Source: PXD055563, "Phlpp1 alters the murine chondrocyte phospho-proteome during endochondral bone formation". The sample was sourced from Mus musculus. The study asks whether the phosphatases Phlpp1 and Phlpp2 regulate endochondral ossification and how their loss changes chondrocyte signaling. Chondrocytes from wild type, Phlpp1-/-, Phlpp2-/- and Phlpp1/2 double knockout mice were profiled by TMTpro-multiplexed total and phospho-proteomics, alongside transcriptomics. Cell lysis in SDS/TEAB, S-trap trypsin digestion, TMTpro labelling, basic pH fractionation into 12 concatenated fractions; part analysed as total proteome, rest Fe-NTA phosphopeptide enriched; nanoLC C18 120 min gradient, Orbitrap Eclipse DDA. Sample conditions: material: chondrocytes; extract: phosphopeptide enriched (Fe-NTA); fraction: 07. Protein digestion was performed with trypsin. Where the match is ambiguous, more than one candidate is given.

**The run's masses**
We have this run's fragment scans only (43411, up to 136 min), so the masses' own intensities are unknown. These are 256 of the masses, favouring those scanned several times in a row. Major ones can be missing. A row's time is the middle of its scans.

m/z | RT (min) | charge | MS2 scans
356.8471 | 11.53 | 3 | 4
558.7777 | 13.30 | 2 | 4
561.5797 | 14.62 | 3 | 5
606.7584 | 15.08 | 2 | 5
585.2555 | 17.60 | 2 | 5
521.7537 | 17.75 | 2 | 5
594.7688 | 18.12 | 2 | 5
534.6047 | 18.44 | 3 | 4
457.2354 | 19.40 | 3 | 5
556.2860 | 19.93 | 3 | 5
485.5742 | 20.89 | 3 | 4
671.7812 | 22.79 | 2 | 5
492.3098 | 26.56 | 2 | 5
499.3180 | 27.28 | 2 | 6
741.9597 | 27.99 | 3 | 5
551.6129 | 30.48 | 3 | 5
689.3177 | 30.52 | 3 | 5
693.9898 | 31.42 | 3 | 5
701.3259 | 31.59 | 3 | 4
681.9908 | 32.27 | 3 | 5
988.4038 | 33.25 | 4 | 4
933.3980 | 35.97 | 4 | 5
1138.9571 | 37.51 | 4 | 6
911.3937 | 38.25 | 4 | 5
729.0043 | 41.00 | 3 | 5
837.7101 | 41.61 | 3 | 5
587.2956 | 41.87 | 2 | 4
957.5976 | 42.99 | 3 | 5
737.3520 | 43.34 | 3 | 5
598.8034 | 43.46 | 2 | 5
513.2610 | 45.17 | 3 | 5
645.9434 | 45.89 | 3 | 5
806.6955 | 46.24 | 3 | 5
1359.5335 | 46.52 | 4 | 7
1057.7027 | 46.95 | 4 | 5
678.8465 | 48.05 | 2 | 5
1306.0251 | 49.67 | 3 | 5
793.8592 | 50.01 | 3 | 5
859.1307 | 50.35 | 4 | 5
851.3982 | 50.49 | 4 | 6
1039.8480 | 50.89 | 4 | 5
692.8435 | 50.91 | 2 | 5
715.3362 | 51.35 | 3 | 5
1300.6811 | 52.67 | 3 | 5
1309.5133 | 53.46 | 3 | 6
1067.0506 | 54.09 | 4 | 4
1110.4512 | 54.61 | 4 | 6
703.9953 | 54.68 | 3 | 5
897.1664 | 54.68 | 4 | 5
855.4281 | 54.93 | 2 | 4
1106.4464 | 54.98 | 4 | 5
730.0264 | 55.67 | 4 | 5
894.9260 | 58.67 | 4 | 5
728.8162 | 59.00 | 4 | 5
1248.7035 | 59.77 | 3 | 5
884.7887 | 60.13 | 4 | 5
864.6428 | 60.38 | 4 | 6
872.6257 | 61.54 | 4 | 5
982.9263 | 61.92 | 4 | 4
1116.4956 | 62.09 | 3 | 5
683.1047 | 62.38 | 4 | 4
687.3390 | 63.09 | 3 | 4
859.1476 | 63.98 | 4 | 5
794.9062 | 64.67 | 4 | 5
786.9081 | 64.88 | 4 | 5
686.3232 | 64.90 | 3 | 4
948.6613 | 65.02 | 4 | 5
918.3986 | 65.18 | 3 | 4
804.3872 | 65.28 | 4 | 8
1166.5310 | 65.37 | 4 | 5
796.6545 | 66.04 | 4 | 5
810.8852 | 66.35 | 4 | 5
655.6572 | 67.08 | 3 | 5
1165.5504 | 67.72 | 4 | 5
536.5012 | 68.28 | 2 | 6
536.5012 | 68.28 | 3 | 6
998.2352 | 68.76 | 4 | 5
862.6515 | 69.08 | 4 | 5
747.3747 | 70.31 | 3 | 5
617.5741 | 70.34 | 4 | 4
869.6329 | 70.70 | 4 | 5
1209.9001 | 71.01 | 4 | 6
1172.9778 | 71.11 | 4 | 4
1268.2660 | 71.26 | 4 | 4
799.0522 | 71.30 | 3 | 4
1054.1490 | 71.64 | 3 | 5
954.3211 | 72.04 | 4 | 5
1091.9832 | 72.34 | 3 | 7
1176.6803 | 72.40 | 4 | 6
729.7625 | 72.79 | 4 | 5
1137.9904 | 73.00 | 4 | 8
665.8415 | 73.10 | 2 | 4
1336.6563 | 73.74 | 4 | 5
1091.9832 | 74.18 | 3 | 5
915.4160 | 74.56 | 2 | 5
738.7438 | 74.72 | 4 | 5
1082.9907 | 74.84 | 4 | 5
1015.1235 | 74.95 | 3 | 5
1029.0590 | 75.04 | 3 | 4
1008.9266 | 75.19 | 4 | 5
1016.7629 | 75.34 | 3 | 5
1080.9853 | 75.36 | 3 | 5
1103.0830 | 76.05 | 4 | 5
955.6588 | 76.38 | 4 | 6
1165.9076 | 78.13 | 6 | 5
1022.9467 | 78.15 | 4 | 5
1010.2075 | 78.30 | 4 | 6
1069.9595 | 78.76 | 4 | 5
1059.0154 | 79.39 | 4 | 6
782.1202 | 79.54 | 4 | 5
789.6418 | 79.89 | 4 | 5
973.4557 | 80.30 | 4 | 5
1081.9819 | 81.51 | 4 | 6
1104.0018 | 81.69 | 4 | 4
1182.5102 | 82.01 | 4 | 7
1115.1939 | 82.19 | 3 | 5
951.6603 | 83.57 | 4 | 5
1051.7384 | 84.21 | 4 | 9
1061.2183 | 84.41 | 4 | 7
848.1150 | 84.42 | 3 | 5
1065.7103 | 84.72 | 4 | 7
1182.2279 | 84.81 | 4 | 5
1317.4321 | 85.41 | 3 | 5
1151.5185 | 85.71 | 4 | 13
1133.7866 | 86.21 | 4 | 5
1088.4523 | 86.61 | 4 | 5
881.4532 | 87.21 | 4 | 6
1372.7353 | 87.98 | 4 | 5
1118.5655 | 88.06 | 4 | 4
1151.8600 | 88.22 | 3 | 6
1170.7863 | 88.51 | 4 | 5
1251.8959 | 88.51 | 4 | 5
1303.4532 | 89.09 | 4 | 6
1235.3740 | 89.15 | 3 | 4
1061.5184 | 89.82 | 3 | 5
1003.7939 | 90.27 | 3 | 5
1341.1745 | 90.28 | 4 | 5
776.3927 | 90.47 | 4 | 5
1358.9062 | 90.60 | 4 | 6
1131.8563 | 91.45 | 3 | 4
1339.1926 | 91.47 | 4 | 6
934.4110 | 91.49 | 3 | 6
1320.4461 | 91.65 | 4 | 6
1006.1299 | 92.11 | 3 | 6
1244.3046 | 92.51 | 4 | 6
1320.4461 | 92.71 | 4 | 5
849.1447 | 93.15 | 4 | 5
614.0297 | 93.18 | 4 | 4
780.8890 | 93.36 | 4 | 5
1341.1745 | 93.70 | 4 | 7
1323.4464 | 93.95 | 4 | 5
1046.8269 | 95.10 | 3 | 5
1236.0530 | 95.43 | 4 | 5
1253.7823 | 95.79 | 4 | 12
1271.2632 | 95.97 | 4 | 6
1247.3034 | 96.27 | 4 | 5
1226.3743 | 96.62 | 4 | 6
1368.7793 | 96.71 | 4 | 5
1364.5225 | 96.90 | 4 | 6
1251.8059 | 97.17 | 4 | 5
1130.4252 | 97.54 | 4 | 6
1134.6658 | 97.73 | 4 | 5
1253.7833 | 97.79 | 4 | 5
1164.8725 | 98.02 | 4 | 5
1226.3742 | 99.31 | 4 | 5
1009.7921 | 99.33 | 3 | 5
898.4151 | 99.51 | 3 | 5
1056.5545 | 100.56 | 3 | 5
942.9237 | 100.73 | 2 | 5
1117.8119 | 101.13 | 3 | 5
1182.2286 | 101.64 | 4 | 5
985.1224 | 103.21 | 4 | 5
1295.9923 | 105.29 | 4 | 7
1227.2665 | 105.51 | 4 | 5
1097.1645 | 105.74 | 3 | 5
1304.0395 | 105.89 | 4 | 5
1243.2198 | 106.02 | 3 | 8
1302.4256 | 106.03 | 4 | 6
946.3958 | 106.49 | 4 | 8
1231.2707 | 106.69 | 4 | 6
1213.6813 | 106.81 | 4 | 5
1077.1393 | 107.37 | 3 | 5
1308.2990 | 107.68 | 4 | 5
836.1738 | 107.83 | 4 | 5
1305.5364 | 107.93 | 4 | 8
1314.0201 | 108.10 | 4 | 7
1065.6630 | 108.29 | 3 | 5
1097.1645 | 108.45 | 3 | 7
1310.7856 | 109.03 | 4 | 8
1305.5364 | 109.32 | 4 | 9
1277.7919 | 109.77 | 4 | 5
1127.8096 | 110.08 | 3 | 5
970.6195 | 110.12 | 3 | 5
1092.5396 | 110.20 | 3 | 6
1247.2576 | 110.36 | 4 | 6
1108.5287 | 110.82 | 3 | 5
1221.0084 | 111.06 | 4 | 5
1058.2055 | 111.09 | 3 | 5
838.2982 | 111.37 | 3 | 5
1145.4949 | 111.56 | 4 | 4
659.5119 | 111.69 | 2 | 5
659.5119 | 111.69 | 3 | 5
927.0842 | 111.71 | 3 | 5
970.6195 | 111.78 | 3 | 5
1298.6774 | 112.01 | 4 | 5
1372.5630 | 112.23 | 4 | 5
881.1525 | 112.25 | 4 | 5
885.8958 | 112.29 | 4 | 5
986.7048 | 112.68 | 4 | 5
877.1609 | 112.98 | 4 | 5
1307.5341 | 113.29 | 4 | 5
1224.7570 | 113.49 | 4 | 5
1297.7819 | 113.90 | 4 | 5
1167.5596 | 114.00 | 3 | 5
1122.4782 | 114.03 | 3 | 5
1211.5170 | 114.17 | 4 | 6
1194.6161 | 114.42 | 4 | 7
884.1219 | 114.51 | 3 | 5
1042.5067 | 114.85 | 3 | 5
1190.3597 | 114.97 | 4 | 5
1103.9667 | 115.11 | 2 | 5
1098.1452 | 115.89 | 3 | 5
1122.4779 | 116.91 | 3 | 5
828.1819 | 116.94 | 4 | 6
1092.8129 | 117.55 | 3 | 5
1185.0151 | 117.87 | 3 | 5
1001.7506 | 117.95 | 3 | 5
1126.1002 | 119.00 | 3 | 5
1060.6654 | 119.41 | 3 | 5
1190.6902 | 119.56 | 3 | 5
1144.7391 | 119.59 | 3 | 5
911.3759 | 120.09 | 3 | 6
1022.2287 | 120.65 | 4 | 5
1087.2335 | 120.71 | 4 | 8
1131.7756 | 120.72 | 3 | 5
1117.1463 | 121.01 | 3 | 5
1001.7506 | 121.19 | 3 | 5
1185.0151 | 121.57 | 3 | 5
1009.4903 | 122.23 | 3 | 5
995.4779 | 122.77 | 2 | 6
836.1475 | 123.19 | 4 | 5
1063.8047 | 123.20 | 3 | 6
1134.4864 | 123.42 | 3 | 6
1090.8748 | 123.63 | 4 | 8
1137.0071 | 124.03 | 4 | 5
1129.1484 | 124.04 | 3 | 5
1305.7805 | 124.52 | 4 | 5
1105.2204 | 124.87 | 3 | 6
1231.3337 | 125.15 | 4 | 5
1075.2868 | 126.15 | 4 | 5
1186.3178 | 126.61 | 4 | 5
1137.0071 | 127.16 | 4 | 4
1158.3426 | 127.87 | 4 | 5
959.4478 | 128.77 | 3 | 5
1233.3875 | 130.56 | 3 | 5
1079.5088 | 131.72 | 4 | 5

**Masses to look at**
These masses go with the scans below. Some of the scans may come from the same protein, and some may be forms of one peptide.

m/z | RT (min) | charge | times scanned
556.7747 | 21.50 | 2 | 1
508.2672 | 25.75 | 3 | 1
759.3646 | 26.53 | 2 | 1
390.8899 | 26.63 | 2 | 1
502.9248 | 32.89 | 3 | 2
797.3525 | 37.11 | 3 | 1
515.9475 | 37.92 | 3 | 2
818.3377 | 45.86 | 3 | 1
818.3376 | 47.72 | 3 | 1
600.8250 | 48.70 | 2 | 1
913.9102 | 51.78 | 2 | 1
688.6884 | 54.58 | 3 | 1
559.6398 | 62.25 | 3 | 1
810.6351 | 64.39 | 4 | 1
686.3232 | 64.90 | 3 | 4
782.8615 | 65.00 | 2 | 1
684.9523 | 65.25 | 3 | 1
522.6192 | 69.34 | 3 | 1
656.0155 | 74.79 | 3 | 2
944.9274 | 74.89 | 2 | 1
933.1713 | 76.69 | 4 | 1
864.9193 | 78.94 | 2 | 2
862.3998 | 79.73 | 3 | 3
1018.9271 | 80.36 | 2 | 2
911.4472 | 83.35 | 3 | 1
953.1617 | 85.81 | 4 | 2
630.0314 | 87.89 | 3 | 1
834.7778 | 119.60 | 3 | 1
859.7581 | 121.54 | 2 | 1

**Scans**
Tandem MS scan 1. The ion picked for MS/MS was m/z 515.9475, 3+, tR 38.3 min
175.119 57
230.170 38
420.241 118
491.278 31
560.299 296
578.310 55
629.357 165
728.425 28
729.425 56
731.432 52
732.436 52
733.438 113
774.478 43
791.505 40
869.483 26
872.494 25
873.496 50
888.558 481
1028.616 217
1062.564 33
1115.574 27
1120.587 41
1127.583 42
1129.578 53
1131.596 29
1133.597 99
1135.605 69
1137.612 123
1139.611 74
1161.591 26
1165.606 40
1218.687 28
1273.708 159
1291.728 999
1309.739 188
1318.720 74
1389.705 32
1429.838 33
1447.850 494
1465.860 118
Candidate peptides:
#1 (tmtpro)-DAS(ph)PPSK(tmtpro)R [0.99]
Protein: Death domain-associated protein 6 (Daxx, O35613)
Fragment matches: y1 (175.12), b1 (420.24), b2 (491.28), b3-H3PO4 (560.30), y4-NH3 (774.48), y4 (791.51), y5 (888.56), y7-H3PO4 (1028.62)

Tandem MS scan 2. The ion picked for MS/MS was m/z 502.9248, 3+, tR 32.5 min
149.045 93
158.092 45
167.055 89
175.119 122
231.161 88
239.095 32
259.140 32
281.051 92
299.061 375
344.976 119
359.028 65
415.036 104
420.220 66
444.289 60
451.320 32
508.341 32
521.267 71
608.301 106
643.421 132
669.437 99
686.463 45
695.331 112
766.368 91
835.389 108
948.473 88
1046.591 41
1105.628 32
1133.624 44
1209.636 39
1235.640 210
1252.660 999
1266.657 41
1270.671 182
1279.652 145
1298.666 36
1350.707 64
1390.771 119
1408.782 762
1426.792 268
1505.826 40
Candidate peptides:
#1 (tmtpro)-RLS(ph)ASSTGSTR [0.98]
Protein: Breast cancer anti-estrogen resistance protein 1 (Bcar1, Q61140)
Fragment matches: y1-NH3 (158.09), y1 (175.12), b1++ (231.16), y2-NH3 (259.14), y4 (420.22), y5 (521.27), y6 (608.30), b3-H3PO4 (643.42), y7 (695.33), y8 (766.37), y9-H3PO4 (835.39), y10-H3PO4 (948.47), b8-H3PO4 (1046.59), b9-H3PO4 (1133.62)

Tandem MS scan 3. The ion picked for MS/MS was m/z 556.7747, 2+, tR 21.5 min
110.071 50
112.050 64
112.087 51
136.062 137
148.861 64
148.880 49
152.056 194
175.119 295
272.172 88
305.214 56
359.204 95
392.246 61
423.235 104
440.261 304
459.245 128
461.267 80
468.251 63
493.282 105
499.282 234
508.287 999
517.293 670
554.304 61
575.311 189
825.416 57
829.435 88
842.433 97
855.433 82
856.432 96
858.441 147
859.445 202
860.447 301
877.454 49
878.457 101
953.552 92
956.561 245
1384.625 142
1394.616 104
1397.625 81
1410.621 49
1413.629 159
Candidate peptides:
#1 (tmtpro)-SS(ph)NPAPR [0.45]
#2 (tmtpro)-SS(ph)NPPAR [0.40]
Protein: Homeodomain-interacting protein kinase 1 (Hipk1, O88904), if the peptide is right
Fragment matches under the best match: imm. R-NH3 (112.09), y1 (175.12), y2 (272.17), tag ion (305.21), b1 (392.25), y4-NH3 (423.24), y4 (440.26), b2-H3PO4 (461.27), y5 (554.30), b3-H3PO4 (575.31)

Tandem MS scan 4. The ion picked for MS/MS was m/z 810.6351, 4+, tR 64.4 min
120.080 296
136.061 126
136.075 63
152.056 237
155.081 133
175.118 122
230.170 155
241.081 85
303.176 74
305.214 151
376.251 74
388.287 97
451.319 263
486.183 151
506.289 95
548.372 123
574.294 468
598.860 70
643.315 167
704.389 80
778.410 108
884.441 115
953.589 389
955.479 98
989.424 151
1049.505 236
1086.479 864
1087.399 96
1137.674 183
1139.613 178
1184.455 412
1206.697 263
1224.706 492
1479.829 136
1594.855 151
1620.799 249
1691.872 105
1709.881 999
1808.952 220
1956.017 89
Candidate peptides: unassigned

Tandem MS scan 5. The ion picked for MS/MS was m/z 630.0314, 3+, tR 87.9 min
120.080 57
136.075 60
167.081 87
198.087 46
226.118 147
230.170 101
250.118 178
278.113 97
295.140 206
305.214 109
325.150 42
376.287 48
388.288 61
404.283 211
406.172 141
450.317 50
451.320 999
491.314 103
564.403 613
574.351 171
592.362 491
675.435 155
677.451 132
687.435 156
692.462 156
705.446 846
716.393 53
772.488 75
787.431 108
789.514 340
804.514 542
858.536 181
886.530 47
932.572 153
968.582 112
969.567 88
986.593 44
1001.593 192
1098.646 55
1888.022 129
Candidate peptides:
#1 (tmtpro)-VSTLVQS(ph)PQIK(tmtpro) [0.99]
Protein: Peroxisome proliferator-activated receptor gamma coactivator-related protein 1 (Pprc1, Q6NZN1)
Fragment matches: int(PQ) (226.12), tag ion (305.21), a1 (376.29), b1 (404.28), y1 (451.32), b2 (491.31), y2 (564.40), b3-H2O (574.35), b3 (592.36), y3-NH3 (675.44), a4 (677.45), b4-H2O (687.44), y3 (692.46), b4 (705.45), y4-NH3 (772.49), y4 (789.51), b5 (804.51), y5-H3PO4 (858.54), b6 (932.57), y6-H3PO4 (986.59), b7-H3PO4 (1001.59), b8-H3PO4 (1098.65)

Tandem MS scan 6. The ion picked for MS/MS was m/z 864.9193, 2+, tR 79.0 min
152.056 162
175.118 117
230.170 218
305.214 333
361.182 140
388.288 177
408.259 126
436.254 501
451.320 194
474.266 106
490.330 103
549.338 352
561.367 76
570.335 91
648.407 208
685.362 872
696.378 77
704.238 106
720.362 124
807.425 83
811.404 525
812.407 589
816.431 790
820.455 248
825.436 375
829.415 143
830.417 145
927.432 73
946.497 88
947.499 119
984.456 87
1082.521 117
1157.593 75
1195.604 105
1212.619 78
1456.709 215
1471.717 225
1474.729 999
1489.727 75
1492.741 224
Candidate peptides:
#1 (tmtpro)-MIVGN(deam)GS(ph)PNLARD [0.90]
Protein: Glycerol-3-phosphate acyltransferase 3 (Gpat3, Q8C0N2)
Fragment matches: tag ion (305.21), y3 (361.18), a1 (408.26), b1 (436.25), y4 (474.27), b2 (549.34), b3 (648.41), y6 (685.36), y8-H3PO4 (811.40), b5 (820.46), b7-H3PO4 (946.50), y11-H3PO4 (1082.52), b9-H3PO4 (1157.59), y12-H3PO4 (1195.60)

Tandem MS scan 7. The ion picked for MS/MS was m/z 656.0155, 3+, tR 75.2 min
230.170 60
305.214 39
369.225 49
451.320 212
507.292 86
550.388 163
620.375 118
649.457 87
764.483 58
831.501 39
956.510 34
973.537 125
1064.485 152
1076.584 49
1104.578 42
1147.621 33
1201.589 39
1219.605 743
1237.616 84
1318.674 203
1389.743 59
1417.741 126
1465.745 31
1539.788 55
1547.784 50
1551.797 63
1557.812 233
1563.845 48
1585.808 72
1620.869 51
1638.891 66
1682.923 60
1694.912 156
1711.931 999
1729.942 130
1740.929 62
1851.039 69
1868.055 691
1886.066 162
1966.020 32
Candidate peptides:
#1 (tmtpro)-SRES(ph)LNMDVVK(tmtpro) [0.80]
#2 (tmtpro)-S(ph)RESLNMDVVK(tmtpro) [0.15]
Protein: Kinesin light chain (Klc1, Q7M6Z9)
Fragment matches under the best match: tag ion (305.21), y1 (451.32), y2 (550.39), y3 (649.46), y4 (764.48), b6-H3PO4 (973.54), b7-H3PO4 (1104.58), b8-H3PO4 (1219.61), b9-H3PO4 (1318.67), b10-H3PO4 (1417.74), precursor (1966.02)

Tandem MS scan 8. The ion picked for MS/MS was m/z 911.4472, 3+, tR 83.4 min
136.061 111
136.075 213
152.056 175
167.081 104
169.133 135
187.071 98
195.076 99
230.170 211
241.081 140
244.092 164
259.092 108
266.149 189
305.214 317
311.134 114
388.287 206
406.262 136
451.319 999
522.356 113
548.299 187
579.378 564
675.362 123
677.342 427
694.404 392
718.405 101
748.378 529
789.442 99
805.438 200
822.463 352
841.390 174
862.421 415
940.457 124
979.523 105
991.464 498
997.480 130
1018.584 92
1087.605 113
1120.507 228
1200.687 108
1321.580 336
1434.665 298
Candidate peptides:
#1 (tmtpro)-GGEEANEESNLLS(ph)PVQDGAK(tmtpro) [0.99]
Protein: Inositol 1,4,5-trisphosphate-gated calcium channel ITPR2 (Itpr2, Q9Z329)
Fragment matches: int(GE) (187.07), int(EE-H2O) (241.08), int(NE) (244.09), int(EE) (259.09), tag ion (305.21), y1 (451.32), y2 (522.36), b3 (548.30), y3 (579.38), b4 (677.34), y4 (694.40), b5 (748.38), y5-NH3 (805.44), y5 (822.46), b6 (862.42), b7 (991.46), y7 (1018.58), y8-H3PO4 (1087.61), b8 (1120.51), y9-H3PO4 (1200.69), b10 (1321.58), b11 (1434.67)

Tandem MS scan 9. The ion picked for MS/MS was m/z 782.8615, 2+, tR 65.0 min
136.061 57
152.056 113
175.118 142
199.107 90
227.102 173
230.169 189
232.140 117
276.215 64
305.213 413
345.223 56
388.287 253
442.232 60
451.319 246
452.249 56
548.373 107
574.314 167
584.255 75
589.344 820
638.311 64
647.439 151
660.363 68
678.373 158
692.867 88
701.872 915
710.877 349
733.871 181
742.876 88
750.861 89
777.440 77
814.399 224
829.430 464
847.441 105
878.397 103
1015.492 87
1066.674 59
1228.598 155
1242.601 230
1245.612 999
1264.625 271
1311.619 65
Candidate peptides:
#1 (tmtpro)-M(ox)ADGGGS(ph)PFLGR [0.99]
Protein: Vinexin (Sorbs3, Q9R1Z8)
Fragment matches: y1 (175.12), y2 (232.14), tag ion (305.21), y3 (345.22), b1 (452.25), b3-CH4SO (574.31), y5 (589.34), b3 (638.31), precursor-H3PO4++ (733.87), precursor-CH4SO++ (750.86), y9-H3PO4 (829.43), b7-H3PO4 (878.40), y11-H3PO4 (1015.49)

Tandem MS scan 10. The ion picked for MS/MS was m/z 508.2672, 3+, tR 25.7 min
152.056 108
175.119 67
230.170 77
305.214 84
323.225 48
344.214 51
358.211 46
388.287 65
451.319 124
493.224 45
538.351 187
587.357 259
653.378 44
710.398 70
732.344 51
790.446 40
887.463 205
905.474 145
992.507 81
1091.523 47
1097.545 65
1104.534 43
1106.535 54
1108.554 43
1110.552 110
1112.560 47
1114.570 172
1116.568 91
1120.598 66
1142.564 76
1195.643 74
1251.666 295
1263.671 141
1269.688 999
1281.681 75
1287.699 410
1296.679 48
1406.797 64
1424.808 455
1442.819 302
Candidate peptides:
#1 (tmtpro)-RNT(ph)GGDSK(tmtpro) [0.85]
Protein: Testis-expressed protein 2 (Tex2, Q6ZPJ0)
Fragment matches: tag ion (305.21), b4-H3PO4++ (358.21), y1 (451.32), b6++ (493.22), y2 (538.35), y3 (653.38), y4 (710.40), b6-H3PO4 (887.46)

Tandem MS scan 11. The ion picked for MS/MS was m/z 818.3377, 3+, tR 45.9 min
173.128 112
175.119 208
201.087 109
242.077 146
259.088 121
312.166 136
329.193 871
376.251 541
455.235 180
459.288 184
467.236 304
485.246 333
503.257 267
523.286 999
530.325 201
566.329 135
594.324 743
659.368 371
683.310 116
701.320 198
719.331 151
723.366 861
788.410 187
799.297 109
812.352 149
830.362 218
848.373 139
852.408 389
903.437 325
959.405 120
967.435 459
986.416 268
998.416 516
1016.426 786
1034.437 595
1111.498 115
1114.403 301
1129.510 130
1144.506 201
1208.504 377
Candidate peptides:
#1 (tmtpro)-AM(ox)AEEDN(deam)GS(ph)IGEETDSSPGR [0.90]
Protein: Stromal interaction molecule 1 (Stim1, P70302)
Fragment matches: y1 (175.12), int(AE) (201.09), y3-NH3 (312.17), y3 (329.19), b1 (376.25), b2-CH4SO (459.29), y5-H2O (485.25), y5 (503.26), b2 (523.29), b3-CH4SO (530.33), a3 (566.33), b3 (594.32), b4-CH4SO (659.37), y7-H2O (701.32), y7 (719.33), b4 (723.37), b5-CH4SO (788.41), y8-H2O (830.36), y8 (848.37), b5 (852.41), b6-CH4SO (903.44), y9-H2O (959.41), b6 (967.44), y10-H2O (1016.43), y10 (1034.44), y11-H2O (1129.51), b9-H3PO4 (1208.50)

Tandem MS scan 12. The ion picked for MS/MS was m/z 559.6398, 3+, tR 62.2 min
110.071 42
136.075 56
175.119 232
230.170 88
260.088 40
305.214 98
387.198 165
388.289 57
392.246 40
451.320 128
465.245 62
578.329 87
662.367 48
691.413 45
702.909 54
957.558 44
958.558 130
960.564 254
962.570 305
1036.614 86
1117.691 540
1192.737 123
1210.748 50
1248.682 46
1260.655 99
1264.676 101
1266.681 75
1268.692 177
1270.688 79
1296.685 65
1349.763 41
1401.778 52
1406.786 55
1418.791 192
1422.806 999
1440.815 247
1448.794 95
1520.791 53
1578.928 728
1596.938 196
Candidate peptides:
#1 (tmtpro)-C(cam)LIK(tmtpro)S(ph)PDR [0.90]
Protein: Nuclear pore complex protein Nup98-Nup96 (Nup98, Q6PFD9)
Fragment matches: y1 (175.12), tag ion (305.21), y3 (387.20), b1 (465.25), b2 (578.33), b3 (691.41), b7-H3PO4++ (702.91), b5-H3PO4 (1192.74)

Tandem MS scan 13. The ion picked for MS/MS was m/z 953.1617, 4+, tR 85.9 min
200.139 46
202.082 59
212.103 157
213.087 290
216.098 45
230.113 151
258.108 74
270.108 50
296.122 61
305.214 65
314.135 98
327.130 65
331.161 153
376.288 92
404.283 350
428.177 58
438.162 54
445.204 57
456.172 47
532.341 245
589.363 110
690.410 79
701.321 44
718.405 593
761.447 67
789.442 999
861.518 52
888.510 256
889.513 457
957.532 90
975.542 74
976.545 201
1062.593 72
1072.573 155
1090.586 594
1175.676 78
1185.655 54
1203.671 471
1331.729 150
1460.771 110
Candidate peptides:
#1 (tmtpro)-NLNNS(ph)NLFSPVNHDSEDLAS(ph)PSEYPENGER [0.15]
#2 (tmtpro)-NLNNSNLFS(ph)PVNHDSEDLAS(ph)PSEYPENGER [0.10]
#3 (tmtpro)-NLNNS(ph)NLFS(ph)PVNHDSEDLASPSEYPENGER [0.10]
Protein: Nuclear pore complex protein Nup98-Nup96 (Nup98, Q6PFD9), if the peptide is right
Fragment matches under the best match: tag ion (305.21), b2 (532.34), y6 (701.32)

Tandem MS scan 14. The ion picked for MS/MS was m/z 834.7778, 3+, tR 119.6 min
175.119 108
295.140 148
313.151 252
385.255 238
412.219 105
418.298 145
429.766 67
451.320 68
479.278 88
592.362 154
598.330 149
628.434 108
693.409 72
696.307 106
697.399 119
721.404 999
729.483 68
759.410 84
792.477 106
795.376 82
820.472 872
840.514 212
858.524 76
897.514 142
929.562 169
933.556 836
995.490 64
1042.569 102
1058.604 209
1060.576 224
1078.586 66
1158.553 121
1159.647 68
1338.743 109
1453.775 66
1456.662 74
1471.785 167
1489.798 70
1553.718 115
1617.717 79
Candidate peptides:
#1 (tmtpro)-SSLEVLPSQVYSLVGSS(ph)PLR [0.85]
#2 (tmtpro)-SSLEVLPSQVYSLVGS(ph)SPLR [0.10]
Protein: Homeodomain-interacting protein kinase 1 (Hipk1, O88904)
Fragment matches under the best match: y1 (175.12), int(PSQ-H2O) (295.14), int(PSQ) (313.15), y3 (385.26), int(PSQV) (412.22), b2 (479.28), b3 (592.36), y6-H3PO4 (598.33), a4 (693.41), y6 (696.31), y7-H3PO4 (697.40), b4 (721.40), a5 (792.48), y7 (795.38), b5 (820.47), y9-H3PO4 (897.51), b6 (933.56), y9 (995.49), y10-H3PO4 (1060.58), y10 (1158.55), y11-H3PO4 (1159.65), y14-H3PO4 (1471.79)

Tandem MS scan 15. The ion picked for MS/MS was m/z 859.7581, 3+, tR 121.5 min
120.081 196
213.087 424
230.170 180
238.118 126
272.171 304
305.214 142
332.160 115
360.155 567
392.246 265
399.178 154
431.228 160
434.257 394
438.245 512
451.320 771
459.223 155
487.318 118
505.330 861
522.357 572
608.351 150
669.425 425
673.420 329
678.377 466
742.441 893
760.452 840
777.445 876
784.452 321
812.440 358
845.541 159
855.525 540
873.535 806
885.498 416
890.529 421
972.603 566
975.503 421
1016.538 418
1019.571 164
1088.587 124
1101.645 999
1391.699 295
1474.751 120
Candidate peptides:
#1 (tmtpro)-EPFVLEENEIYGFGLPS(ph)PR [0.99]
Protein: Vacuolar protein sorting 13D (Vps13d, B1ART2)
Fragment matches: imm. F (120.08), y2 (272.17), tag ion (305.21), b1 (434.26), y4-H3PO4 (438.25), y6-H3PO4 (608.35), b3 (678.38), b4 (777.45), y8-H3PO4 (812.44), b5 (890.53), y9-H3PO4 (975.50), b6 (1019.57), y10-H3PO4 (1088.59), b9 (1391.70)
Likely interfering peptide: (tmtpro)-SLPASLVEPDFVMTDFAK(tmtpro)/3 at m/z 859.14, with y1 (451.32), b2 (505.33), y2 (522.36), y3 (669.43), b4 (673.42), b5 (760.45), y4 (784.45), b6 (873.54), y5 (885.50), b7 (972.60), y6 (1016.54), b8 (1101.65), y10 (1474.75)

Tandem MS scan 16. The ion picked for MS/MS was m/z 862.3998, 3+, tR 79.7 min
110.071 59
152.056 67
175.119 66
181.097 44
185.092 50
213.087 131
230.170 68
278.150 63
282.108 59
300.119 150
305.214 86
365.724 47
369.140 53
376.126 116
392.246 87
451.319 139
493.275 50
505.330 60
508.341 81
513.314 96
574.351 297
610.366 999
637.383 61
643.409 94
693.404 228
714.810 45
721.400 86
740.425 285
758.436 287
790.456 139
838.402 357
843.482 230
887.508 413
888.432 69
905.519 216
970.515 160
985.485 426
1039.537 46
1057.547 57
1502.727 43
Candidate peptides:
#1 (tmtpro)-SLS(ph)PSPDSSTAADPPT(ph)PPQLR [0.95]
Protein: Pleckstrin homology domain containing, family A member 5 (Plekha5, E9Q6H8)
Fragment matches: y1 (175.12), int(PS) (185.09), int(PD) (213.09), int(SPD-H2O) (282.11), int(SPD) (300.12), tag ion (305.21), int(PPT(ph)) (376.13), b1 (392.25), b2 (505.33), y4 (513.31), b3-H3PO4 (574.35), y5 (610.37), y6-H3PO4 (693.40), b5-H3PO4 (758.44), y7-H3PO4 (790.46), b5-H2O (838.40), y8-H3PO4 (887.51), y7 (888.43), b7-H3PO4 (970.52), y8 (985.49), b8-H3PO4 (1057.55), b13-H3PO4 (1502.73)

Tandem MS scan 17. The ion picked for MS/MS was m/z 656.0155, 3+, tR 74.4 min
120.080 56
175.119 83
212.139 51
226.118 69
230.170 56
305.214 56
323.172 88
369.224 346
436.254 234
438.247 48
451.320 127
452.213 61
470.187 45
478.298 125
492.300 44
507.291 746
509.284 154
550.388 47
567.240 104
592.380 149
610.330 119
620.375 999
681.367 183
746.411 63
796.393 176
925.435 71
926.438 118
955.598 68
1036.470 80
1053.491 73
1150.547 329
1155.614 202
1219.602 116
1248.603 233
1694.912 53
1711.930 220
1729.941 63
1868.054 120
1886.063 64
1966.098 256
Candidate peptides:
#1 (tmtpro)-SRES(ph)LNMDVVK(tmtpro) [0.60]
#2 (tmtpro)-S(ph)RESLNMDVVK(tmtpro) [0.25]
Protein: Kinesin light chain (Klc1, Q7M6Z9)
Fragment matches under the best match: tag ion (305.21), y1 (451.32), y2 (550.39), b4-H3PO4 (746.41), b6-H2O (1053.49), b8-H3PO4 (1219.60)

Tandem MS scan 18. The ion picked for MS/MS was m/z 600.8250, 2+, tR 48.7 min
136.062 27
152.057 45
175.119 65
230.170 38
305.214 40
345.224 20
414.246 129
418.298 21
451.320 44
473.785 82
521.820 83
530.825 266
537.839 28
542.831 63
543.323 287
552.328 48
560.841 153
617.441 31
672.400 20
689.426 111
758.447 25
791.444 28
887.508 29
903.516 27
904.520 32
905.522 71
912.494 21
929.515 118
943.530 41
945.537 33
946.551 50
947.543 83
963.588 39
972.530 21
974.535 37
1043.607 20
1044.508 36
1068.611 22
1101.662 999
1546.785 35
Candidate peptides:
#1 (tmtpro)-LRDS(ph)LGR [0.45]
Protein: Complex I assembly factor ACAD9, mitochondrial (Acad9, Q8JZN5), if the peptide is right
Fragment matches: y1 (175.12), tag ion (305.21), y3 (345.22), y4-H3PO4 (414.25), b1 (418.30), b3-NH3 (672.40), b3 (689.43), b4-H3PO4 (758.45)

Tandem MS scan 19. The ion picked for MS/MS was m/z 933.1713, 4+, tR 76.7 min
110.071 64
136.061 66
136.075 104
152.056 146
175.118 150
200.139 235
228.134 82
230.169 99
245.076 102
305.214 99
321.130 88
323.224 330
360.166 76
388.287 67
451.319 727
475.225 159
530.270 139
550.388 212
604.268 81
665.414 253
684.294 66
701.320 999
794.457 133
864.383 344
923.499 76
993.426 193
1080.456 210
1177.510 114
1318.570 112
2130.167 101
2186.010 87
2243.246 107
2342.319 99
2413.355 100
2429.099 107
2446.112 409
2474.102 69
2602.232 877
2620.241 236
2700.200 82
Candidate peptides:
#1 (tmtpro)-NLNNSNLFS(ph)PVNHDSEDLASPSEYPENGER [0.35]
#2 (tmtpro)-NLNNS(ph)NLFSPVNHDSEDLASPSEYPENGER [0.25]
#3 (tmtpro)-NLNNSNLFSPVNHDSEDLAS(ph)PSEYPENGER [0.25]
#4 (tmtpro)-NLNNSNLFSPVNHDS(ph)EDLASPSEYPENGER [0.05]
Protein: Nuclear pore complex protein Nup98-Nup96 (Nup98, Q6PFD9)
Fragment matches under the best match: imm. H (110.07), imm. Y (136.08), y1 (175.12), tag ion (305.21), y4 (475.23), y5 (604.27), y6-NH3 (684.29), y6 (701.32), y7 (864.38), y8 (993.43), y9 (1080.46), y10 (1177.51)

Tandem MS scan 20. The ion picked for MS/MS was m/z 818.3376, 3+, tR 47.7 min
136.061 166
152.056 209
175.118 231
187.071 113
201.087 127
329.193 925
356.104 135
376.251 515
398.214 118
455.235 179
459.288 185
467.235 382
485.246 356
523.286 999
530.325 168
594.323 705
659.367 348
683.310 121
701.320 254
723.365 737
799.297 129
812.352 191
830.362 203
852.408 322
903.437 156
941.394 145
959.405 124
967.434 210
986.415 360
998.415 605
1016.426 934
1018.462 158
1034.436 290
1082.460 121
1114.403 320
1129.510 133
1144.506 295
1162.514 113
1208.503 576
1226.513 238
The same precursor as scan 11, but 2 min later. A modification may sit on another residue here, which would move the fragments between the two sites. The peaks in common include scan 11's b1, b2, b3, b4, b5, b6, y1 and y3.
Candidate peptides:
#1 (tmtpro)-AM(ox)AEEDN(deam)GSIGEETDSS(ph)PGR [0.90]
Protein: Stromal interaction molecule 1 (Stim1, P70302)
Fragment matches: y1 (175.12), int(GE) (187.07), int(AE) (201.09), y3 (329.19), b1 (376.25), y4-H3PO4 (398.21), b2-CH4SO (459.29), y5-H3PO4 (485.25), b2 (523.29), b3-CH4SO (530.33), b3 (594.32), b4-CH4SO (659.37), y7-H3PO4 (701.32), b4 (723.37), y7 (799.30), y8-H3PO4 (830.36), b5 (852.41), b6-CH4SO (903.44), y9-H3PO4 (959.41), b6 (967.43), y10-H3PO4 (1016.43), b7-CH4SO (1018.46), b7 (1082.46), y10 (1114.40), y11-H3PO4 (1129.51), b9-CH4SO (1162.51), b9-H2O (1208.50), b9 (1226.51)

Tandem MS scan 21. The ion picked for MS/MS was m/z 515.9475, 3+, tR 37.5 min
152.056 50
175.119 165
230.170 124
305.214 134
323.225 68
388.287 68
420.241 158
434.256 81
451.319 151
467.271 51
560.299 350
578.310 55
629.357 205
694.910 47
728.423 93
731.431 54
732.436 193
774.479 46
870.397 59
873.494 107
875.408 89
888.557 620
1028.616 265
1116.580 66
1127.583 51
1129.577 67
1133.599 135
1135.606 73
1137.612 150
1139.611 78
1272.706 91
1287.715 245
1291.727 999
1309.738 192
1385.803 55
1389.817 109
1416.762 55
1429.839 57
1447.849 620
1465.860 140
The same precursor as scan 1. Recurring here: that scan's b1, y1 and y5.
Candidate peptides:
#1 (tmtpro)-DAS(ph)PPSK(tmtpro)R [0.90]
Protein: Death domain-associated protein 6 (Daxx, O35613)
Fragment matches: y1 (175.12), tag ion (305.21), b1 (420.24), b3-H3PO4 (560.30), y4-NH3 (774.48), y5 (888.56), y7-H3PO4 (1028.62)

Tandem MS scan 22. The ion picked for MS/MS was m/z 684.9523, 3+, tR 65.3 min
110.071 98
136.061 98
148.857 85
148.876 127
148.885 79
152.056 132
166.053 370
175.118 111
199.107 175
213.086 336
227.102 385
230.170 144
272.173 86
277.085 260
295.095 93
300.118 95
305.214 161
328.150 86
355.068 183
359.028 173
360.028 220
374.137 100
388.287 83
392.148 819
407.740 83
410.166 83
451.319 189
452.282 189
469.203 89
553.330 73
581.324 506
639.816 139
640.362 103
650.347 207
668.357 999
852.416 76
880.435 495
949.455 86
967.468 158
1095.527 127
Candidate peptides:
#1 (tmtpro)-FESPDSQAS(ph)AEQPEM(ox) [0.99]
Protein: Vacuolar protein sorting-associated protein 26A (Vps26a, P40336)
Fragment matches: y1 (166.05), int(PE-CO) (199.11), int(PD) (213.09), int(PE) (227.10), y2-H2O (277.09), y2 (295.10), int(SPD) (300.12), tag ion (305.21), y3-CH4SO (328.15), y3-H2O (374.14), y3 (392.15), b1 (452.28), a2 (553.33), b2 (581.32), a3 (640.36), b3-H2O (650.35), b3 (668.36), b5 (880.44), b6-H2O (949.46), b6 (967.47), b7 (1095.53)

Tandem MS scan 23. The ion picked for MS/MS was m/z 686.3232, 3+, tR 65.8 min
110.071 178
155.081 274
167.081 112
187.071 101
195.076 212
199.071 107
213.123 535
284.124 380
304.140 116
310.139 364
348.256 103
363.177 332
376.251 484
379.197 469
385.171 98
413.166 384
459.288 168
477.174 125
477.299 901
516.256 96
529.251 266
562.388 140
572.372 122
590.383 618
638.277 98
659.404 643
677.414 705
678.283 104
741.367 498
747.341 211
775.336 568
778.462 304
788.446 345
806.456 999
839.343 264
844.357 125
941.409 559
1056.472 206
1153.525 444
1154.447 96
Candidate peptides:
#1 (tmtpro)-ATLSEPGEEPQHPS(ph)PP [0.99]
Protein: Protein phosphatase 1 regulatory subunit 1B (Ppp1r1b, Q60829)
Fragment matches: imm. H (110.07), int(PG) (155.08), int(GE) (187.07), y2 (213.12), int(EPG) (284.12), a1 (348.26), int(PQH) (363.18), b1 (376.25), y4-H3PO4 (379.20), int(EPGE) (413.17), b2-H2O (459.29), y4 (477.17), b2 (477.30), y5-H3PO4 (516.26), a3 (562.39), b3-H2O (572.37), b3 (590.38), int(PGEEPQ) (638.28), b4-H2O (659.40), b4 (677.41), y7-H3PO4 (741.37), a5 (778.46), b5-H2O (788.45), b5 (806.46), y7 (839.34), y10-H3PO4 (1056.47), y11-H3PO4 (1153.53), y10 (1154.45)

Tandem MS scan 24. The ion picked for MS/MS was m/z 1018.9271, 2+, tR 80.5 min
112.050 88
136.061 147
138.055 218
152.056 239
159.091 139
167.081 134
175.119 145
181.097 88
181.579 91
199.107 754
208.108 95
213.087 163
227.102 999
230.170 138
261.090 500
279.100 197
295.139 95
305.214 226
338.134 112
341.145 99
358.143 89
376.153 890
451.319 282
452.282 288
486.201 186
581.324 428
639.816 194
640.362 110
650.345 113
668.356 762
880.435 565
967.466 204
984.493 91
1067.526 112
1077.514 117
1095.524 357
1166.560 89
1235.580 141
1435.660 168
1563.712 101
Relative to scan 22, the neutral mass is about 16.00 Da lighter. The peaks in common include that scan's b1, b2, b3, b5, b6 and b7. Shifted by that mass: that scan's y2 to 279.10, y3 to 376.15.
Candidate peptides:
#1 (tmtpro)-FESPDSQAS(ph)AEQPEM [0.99]
Protein: Vacuolar protein sorting-associated protein 26A (Vps26a, P40336)
Fragment matches: int(PE-CO) (199.11), int(PD) (213.09), int(PE) (227.10), y2-H2O (261.09), y2 (279.10), tag ion (305.21), y3-H2O (358.14), y3 (376.15), b1 (452.28), y4-H2O (486.20), b2 (581.32), a3 (640.36), b3-H2O (650.35), b3 (668.36), b5 (880.44), b6 (967.47), a7 (1067.53), b7-H2O (1077.51), b7 (1095.52), b8 (1166.56), b9-H3PO4 (1235.58), b11-H3PO4 (1435.66), b12-H3PO4 (1563.71)

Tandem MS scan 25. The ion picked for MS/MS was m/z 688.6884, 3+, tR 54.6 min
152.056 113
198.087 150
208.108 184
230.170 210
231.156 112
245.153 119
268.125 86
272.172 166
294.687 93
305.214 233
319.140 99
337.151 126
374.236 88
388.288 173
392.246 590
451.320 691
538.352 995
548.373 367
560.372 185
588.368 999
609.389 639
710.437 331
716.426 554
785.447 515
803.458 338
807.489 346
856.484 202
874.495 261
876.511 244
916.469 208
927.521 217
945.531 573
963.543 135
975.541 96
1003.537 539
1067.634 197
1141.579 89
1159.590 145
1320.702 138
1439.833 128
Candidate peptides:
#1 (tmtpro)-SPVQSAESS(ph)PTASK(tmtpro) [0.95]
Protein: Testis-expressed protein 2 (Tex2, Q6ZPJ0)
Fragment matches: tag ion (305.21), b1 (392.25), y1 (451.32), y2 (538.35), a3 (560.37), b3 (588.37), y3 (609.39), y4 (710.44), b4 (716.43), b5-H2O (785.45), b5 (803.46), y5 (807.49), b6-H2O (856.48), b6 (874.50), y6-H3PO4 (876.51), y7-H3PO4 (963.54), a7 (975.54), b7 (1003.54), b9-H3PO4 (1159.59)

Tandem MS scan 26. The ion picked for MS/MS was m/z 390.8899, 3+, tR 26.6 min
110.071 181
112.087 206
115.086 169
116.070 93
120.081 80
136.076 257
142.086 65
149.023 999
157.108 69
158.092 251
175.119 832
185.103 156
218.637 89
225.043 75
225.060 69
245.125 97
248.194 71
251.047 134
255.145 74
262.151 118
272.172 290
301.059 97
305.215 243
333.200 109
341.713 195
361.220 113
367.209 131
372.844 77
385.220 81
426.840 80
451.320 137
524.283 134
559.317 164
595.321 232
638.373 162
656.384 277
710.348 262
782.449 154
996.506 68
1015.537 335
Candidate peptides:
#1 (tmtpro)-RDAYVSR [0.99]
Protein: Glutathione reductase, mitochondrial (Gsr, P47791)
Fragment matches: imm. R-NH3 (112.09), imm. Y (136.08), y1-H2O (157.11), y1-NH3 (158.09), y1 (175.12), y2-NH3 (245.13), y2 (262.15), tag ion (305.22), y3 (361.22), y4 (524.28), b2-NH3 (559.32), y5 (595.32), y6 (710.35)

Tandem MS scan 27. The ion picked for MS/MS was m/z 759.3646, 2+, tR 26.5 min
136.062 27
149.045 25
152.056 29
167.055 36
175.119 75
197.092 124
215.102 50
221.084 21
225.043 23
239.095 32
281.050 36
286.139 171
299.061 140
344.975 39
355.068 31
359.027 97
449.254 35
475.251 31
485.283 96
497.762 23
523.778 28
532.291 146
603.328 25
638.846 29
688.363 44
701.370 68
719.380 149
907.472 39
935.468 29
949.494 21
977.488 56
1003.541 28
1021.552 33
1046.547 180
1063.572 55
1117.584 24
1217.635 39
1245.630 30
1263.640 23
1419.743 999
Candidate peptides:
#1 (ac)-TAAAPS(ph)QQRPAAAR [0.99]
Protein: Replication factor C subunit 5 (Rfc5, Q9D0F6)
Fragment matches: y1 (175.12), b2-H2O (197.09), b2 (215.10), b3 (286.14), y8++ (449.25), y5 (485.28), y10-H3PO4++ (532.29), y12-H3PO4++ (603.33), y13-H3PO4++ (638.85), b9-H3PO4 (935.47), y10-H3PO4 (1063.57), b13-H3PO4 (1245.63)

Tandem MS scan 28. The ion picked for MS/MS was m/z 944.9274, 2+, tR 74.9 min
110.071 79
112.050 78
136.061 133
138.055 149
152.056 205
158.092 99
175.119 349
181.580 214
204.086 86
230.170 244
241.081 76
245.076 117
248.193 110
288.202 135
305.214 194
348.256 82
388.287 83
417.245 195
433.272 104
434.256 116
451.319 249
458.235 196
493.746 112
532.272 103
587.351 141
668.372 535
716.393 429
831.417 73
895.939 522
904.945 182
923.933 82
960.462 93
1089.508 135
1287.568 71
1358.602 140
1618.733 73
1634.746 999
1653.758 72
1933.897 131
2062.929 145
Candidate peptides:
#1 (tmtpro)-QAS(ph)EEEDELGELR [0.99]
Protein: Protein phosphatase 1 regulatory subunit 1B (Ppp1r1b, Q60829)
Fragment matches: y1-NH3 (158.09), y1 (175.12), y2 (288.20), tag ion (305.21), y3 (417.25), b1 (433.27), y5 (587.35), y6 (716.39), y7 (831.42), precursor-H3PO4++ (895.94), y8 (960.46), y9 (1089.51), y11-H3PO4 (1287.57), y12-H3PO4 (1358.60)

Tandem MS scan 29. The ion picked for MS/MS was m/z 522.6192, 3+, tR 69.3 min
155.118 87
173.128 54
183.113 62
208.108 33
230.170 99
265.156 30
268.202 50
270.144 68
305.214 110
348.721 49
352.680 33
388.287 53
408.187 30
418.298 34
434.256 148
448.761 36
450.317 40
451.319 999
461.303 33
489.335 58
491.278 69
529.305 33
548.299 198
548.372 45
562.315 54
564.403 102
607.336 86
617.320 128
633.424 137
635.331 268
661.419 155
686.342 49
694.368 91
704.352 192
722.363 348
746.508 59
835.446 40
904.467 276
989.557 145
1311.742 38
Candidate peptides:
#1 (tmtpro)-EGGSSLS(ph)IK(tmtpro) [0.99]
Protein: Insulin receptor (Insr, P15208)
Fragment matches: tag ion (305.21), b1 (434.26), y1 (451.32), b2 (491.28), b3 (548.30), y2 (564.40), a4 (607.34), b4-H2O (617.32), y3-H3PO4 (633.42), b4 (635.33), a5 (694.37), b5-H2O (704.35), b5 (722.36), y4-H3PO4 (746.51), b6 (835.45), b7-H3PO4 (904.47)

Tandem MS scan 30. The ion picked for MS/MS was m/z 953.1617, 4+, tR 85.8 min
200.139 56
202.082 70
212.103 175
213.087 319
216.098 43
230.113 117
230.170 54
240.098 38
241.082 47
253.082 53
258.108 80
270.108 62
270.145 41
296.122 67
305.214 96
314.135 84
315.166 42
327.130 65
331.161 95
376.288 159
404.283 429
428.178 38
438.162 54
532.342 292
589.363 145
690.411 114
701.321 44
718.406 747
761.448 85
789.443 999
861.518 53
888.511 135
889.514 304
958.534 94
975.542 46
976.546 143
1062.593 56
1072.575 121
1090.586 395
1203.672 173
Candidate peptides:
#1 (tmtpro)-NLNNSNLFS(ph)PVNHDSEDLAS(ph)PSEYPENGER [0.10]
#2 (tmtpro)-NLNNS(ph)NLFSPVNHDSEDLAS(ph)PSEYPENGER [0.10]
#3 (tmtpro)-NLNNS(ph)NLFS(ph)PVNHDSEDLASPSEYPENGER [0.05]
Protein: Nuclear pore complex protein Nup98-Nup96 (Nup98, Q6PFD9), if the peptide is right
Fragment matches under the best match: tag ion (305.21), b2 (532.34), y6 (701.32)

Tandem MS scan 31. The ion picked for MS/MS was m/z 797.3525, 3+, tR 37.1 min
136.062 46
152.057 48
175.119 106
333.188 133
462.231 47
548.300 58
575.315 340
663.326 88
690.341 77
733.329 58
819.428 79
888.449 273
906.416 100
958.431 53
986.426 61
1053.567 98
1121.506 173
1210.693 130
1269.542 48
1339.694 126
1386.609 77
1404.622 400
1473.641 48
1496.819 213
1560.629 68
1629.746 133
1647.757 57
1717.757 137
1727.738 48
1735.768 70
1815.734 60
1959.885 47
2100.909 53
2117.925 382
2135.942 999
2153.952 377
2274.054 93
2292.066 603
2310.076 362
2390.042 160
Candidate peptides:
#1 (tmtpro)-GGEDRS(ph)PGESQSEDIEASR [0.99]
Protein: Ubiquitin-protein ligase E3A (Ube3a, Q5DTH1)
Fragment matches: y1 (175.12), y3 (333.19), y4 (462.23), b3 (548.30), y5 (575.32), b4 (663.33), y6 (690.34), b5 (819.43), b6-H3PO4 (888.45), y8 (906.42), a6 (958.43), b6 (986.43), y10 (1121.51), b9 (1269.54), y13-H2O (1386.61), y13 (1404.62), y14-H3PO4 (1473.64), y15-H3PO4 (1629.75), b14-H3PO4 (1717.76), b14 (1815.73), b16-H3PO4 (1959.89), precursor (2390.04)

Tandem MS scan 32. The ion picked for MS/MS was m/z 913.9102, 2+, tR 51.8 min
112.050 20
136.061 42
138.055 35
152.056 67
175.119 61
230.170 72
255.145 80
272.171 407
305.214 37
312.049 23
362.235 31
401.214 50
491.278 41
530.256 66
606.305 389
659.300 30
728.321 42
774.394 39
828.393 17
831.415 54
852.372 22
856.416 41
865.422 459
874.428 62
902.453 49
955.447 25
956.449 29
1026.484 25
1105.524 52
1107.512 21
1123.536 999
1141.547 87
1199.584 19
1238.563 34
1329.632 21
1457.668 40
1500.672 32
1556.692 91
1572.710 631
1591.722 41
Candidate peptides:
#1 (tmtpro)-GEDPAGAVS(ph)EEEPR [0.99]
Protein: R3H and coiled-coil domain-containing protein 1 (R3hcc1, Q8BSI6)
Fragment matches: y1 (175.12), y2-NH3 (255.15), y2 (272.17), tag ion (305.21), b1 (362.24), y3 (401.21), b2 (491.28), y4 (530.26), b3 (606.31), y5 (659.30), y6-H3PO4 (728.32), b5 (774.39), b6 (831.42), b7 (902.45), y9-H3PO4 (955.45), y9-H3PO4 M+1 (956.45), y10-H3PO4 (1026.48), y11-H3PO4 (1123.54), b10-H3PO4 (1199.58), y12-H3PO4 (1238.56), b12-H3PO4 (1457.67)

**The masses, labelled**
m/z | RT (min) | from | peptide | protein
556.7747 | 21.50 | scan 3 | (tmtpro)-SS(ph)NPAPR (only a guess) | Hipk1, if the peptide is right
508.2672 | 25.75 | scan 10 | (tmtpro)-RNT(ph)GGDSK(tmtpro) | Tex2
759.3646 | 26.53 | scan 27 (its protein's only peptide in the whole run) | (ac)-TAAAPS(ph)QQRPAAAR | Rfc5 (rests on one peptide)
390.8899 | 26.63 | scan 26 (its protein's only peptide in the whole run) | (tmtpro)-RDAYVSR | Gsr (rests on one peptide)
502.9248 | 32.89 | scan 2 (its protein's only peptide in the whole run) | (tmtpro)-RLS(ph)ASSTGSTR | Bcar1 (rests on one peptide)
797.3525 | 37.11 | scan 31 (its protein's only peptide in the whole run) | (tmtpro)-GGEDRS(ph)PGESQSEDIEASR | Ube3a (rests on one peptide)
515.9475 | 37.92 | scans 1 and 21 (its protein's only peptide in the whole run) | (tmtpro)-DAS(ph)PPSK(tmtpro)R | Daxx (rests on one peptide)
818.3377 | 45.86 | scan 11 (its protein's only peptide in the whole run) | (tmtpro)-AM(ox)AEEDN(deam)GS(ph)IGEETDSSPGR | Stim1 (rests on one peptide)
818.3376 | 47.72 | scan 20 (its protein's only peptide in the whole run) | (tmtpro)-AM(ox)AEEDN(deam)GSIGEETDSS(ph)PGR | Stim1 (rests on one peptide)
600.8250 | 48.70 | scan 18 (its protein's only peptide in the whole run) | (tmtpro)-LRDS(ph)LGR (only a guess) | Acad9, if the peptide is right (rests on one peptide)
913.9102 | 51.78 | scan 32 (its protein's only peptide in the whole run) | (tmtpro)-GEDPAGAVS(ph)EEEPR | R3hcc1 (rests on one peptide)
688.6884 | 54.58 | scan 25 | (tmtpro)-SPVQSAESS(ph)PTASK(tmtpro) | Tex2
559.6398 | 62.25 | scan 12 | (tmtpro)-C(cam)LIK(tmtpro)S(ph)PDR | Nup98
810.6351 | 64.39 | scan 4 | unassigned | -
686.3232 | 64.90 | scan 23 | (tmtpro)-ATLSEPGEEPQHPS(ph)PP | Ppp1r1b
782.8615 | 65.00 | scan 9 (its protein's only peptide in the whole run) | (tmtpro)-M(ox)ADGGGS(ph)PFLGR | Sorbs3 (rests on one peptide)
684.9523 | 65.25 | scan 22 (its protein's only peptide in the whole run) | (tmtpro)-FESPDSQAS(ph)AEQPEM(ox) | Vps26a (rests on one peptide)
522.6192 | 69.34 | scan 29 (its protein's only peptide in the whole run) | (tmtpro)-EGGSSLS(ph)IK(tmtpro) | Insr (rests on one peptide)
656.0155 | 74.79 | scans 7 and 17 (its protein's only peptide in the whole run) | (tmtpro)-SRES(ph)LNMDVVK(tmtpro) (site uncertain) | Klc1 (rests on one peptide)
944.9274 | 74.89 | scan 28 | (tmtpro)-QAS(ph)EEEDELGELR | Ppp1r1b
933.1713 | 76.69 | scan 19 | (tmtpro)-NLNNSNLFS(ph)PVNHDSEDLASPSEYPENGER (site uncertain) | Nup98
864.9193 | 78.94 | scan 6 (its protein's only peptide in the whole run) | (tmtpro)-MIVGN(deam)GS(ph)PNLARD | Gpat3 (rests on one peptide)
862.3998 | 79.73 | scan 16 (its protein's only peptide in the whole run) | (tmtpro)-SLS(ph)PSPDSSTAADPPT(ph)PPQLR | Plekha5 (rests on one peptide)
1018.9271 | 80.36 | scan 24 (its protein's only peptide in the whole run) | (tmtpro)-FESPDSQAS(ph)AEQPEM | Vps26a (rests on one peptide)
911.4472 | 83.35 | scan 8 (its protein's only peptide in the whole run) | (tmtpro)-GGEEANEESNLLS(ph)PVQDGAK(tmtpro) | Itpr2 (rests on one peptide)
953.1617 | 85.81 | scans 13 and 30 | (tmtpro)-NLNNS(ph)NLFSPVNHDSEDLAS(ph)PSEYPENGER (only a guess) | Nup98, if the peptide is right
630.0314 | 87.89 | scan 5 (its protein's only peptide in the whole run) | (tmtpro)-VSTLVQS(ph)PQIK(tmtpro) | Pprc1 (rests on one peptide)
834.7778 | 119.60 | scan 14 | (tmtpro)-SSLEVLPSQVYSLVGSS(ph)PLR (site uncertain) | Hipk1
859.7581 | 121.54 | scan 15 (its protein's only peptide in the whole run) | (tmtpro)-EPFVLEENEIYGFGLPS(ph)PR | Vps13d (rests on one peptide)

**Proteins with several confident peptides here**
- Scans 10 and 25: 2 peptides of Testis-expressed protein 2 (Tex2, Q6ZPJ0). These scans cover residues 253-260 and 795-808 of its 1128 residues.
- Scans 12 and 19: 2 peptides of Nuclear pore complex protein Nup98-Nup96 (Nup98, Q6PFD9). These scans cover residues 604-633 and 835-842 of its 1816 residues. Scans 13 and 30 may belong here too.
- Scans 23 and 28: 2 peptides of Protein phosphatase 1 regulatory subunit 1B (Ppp1r1b, Q60829). These scans cover residues 95-107 and 179-194 of its 194 residues.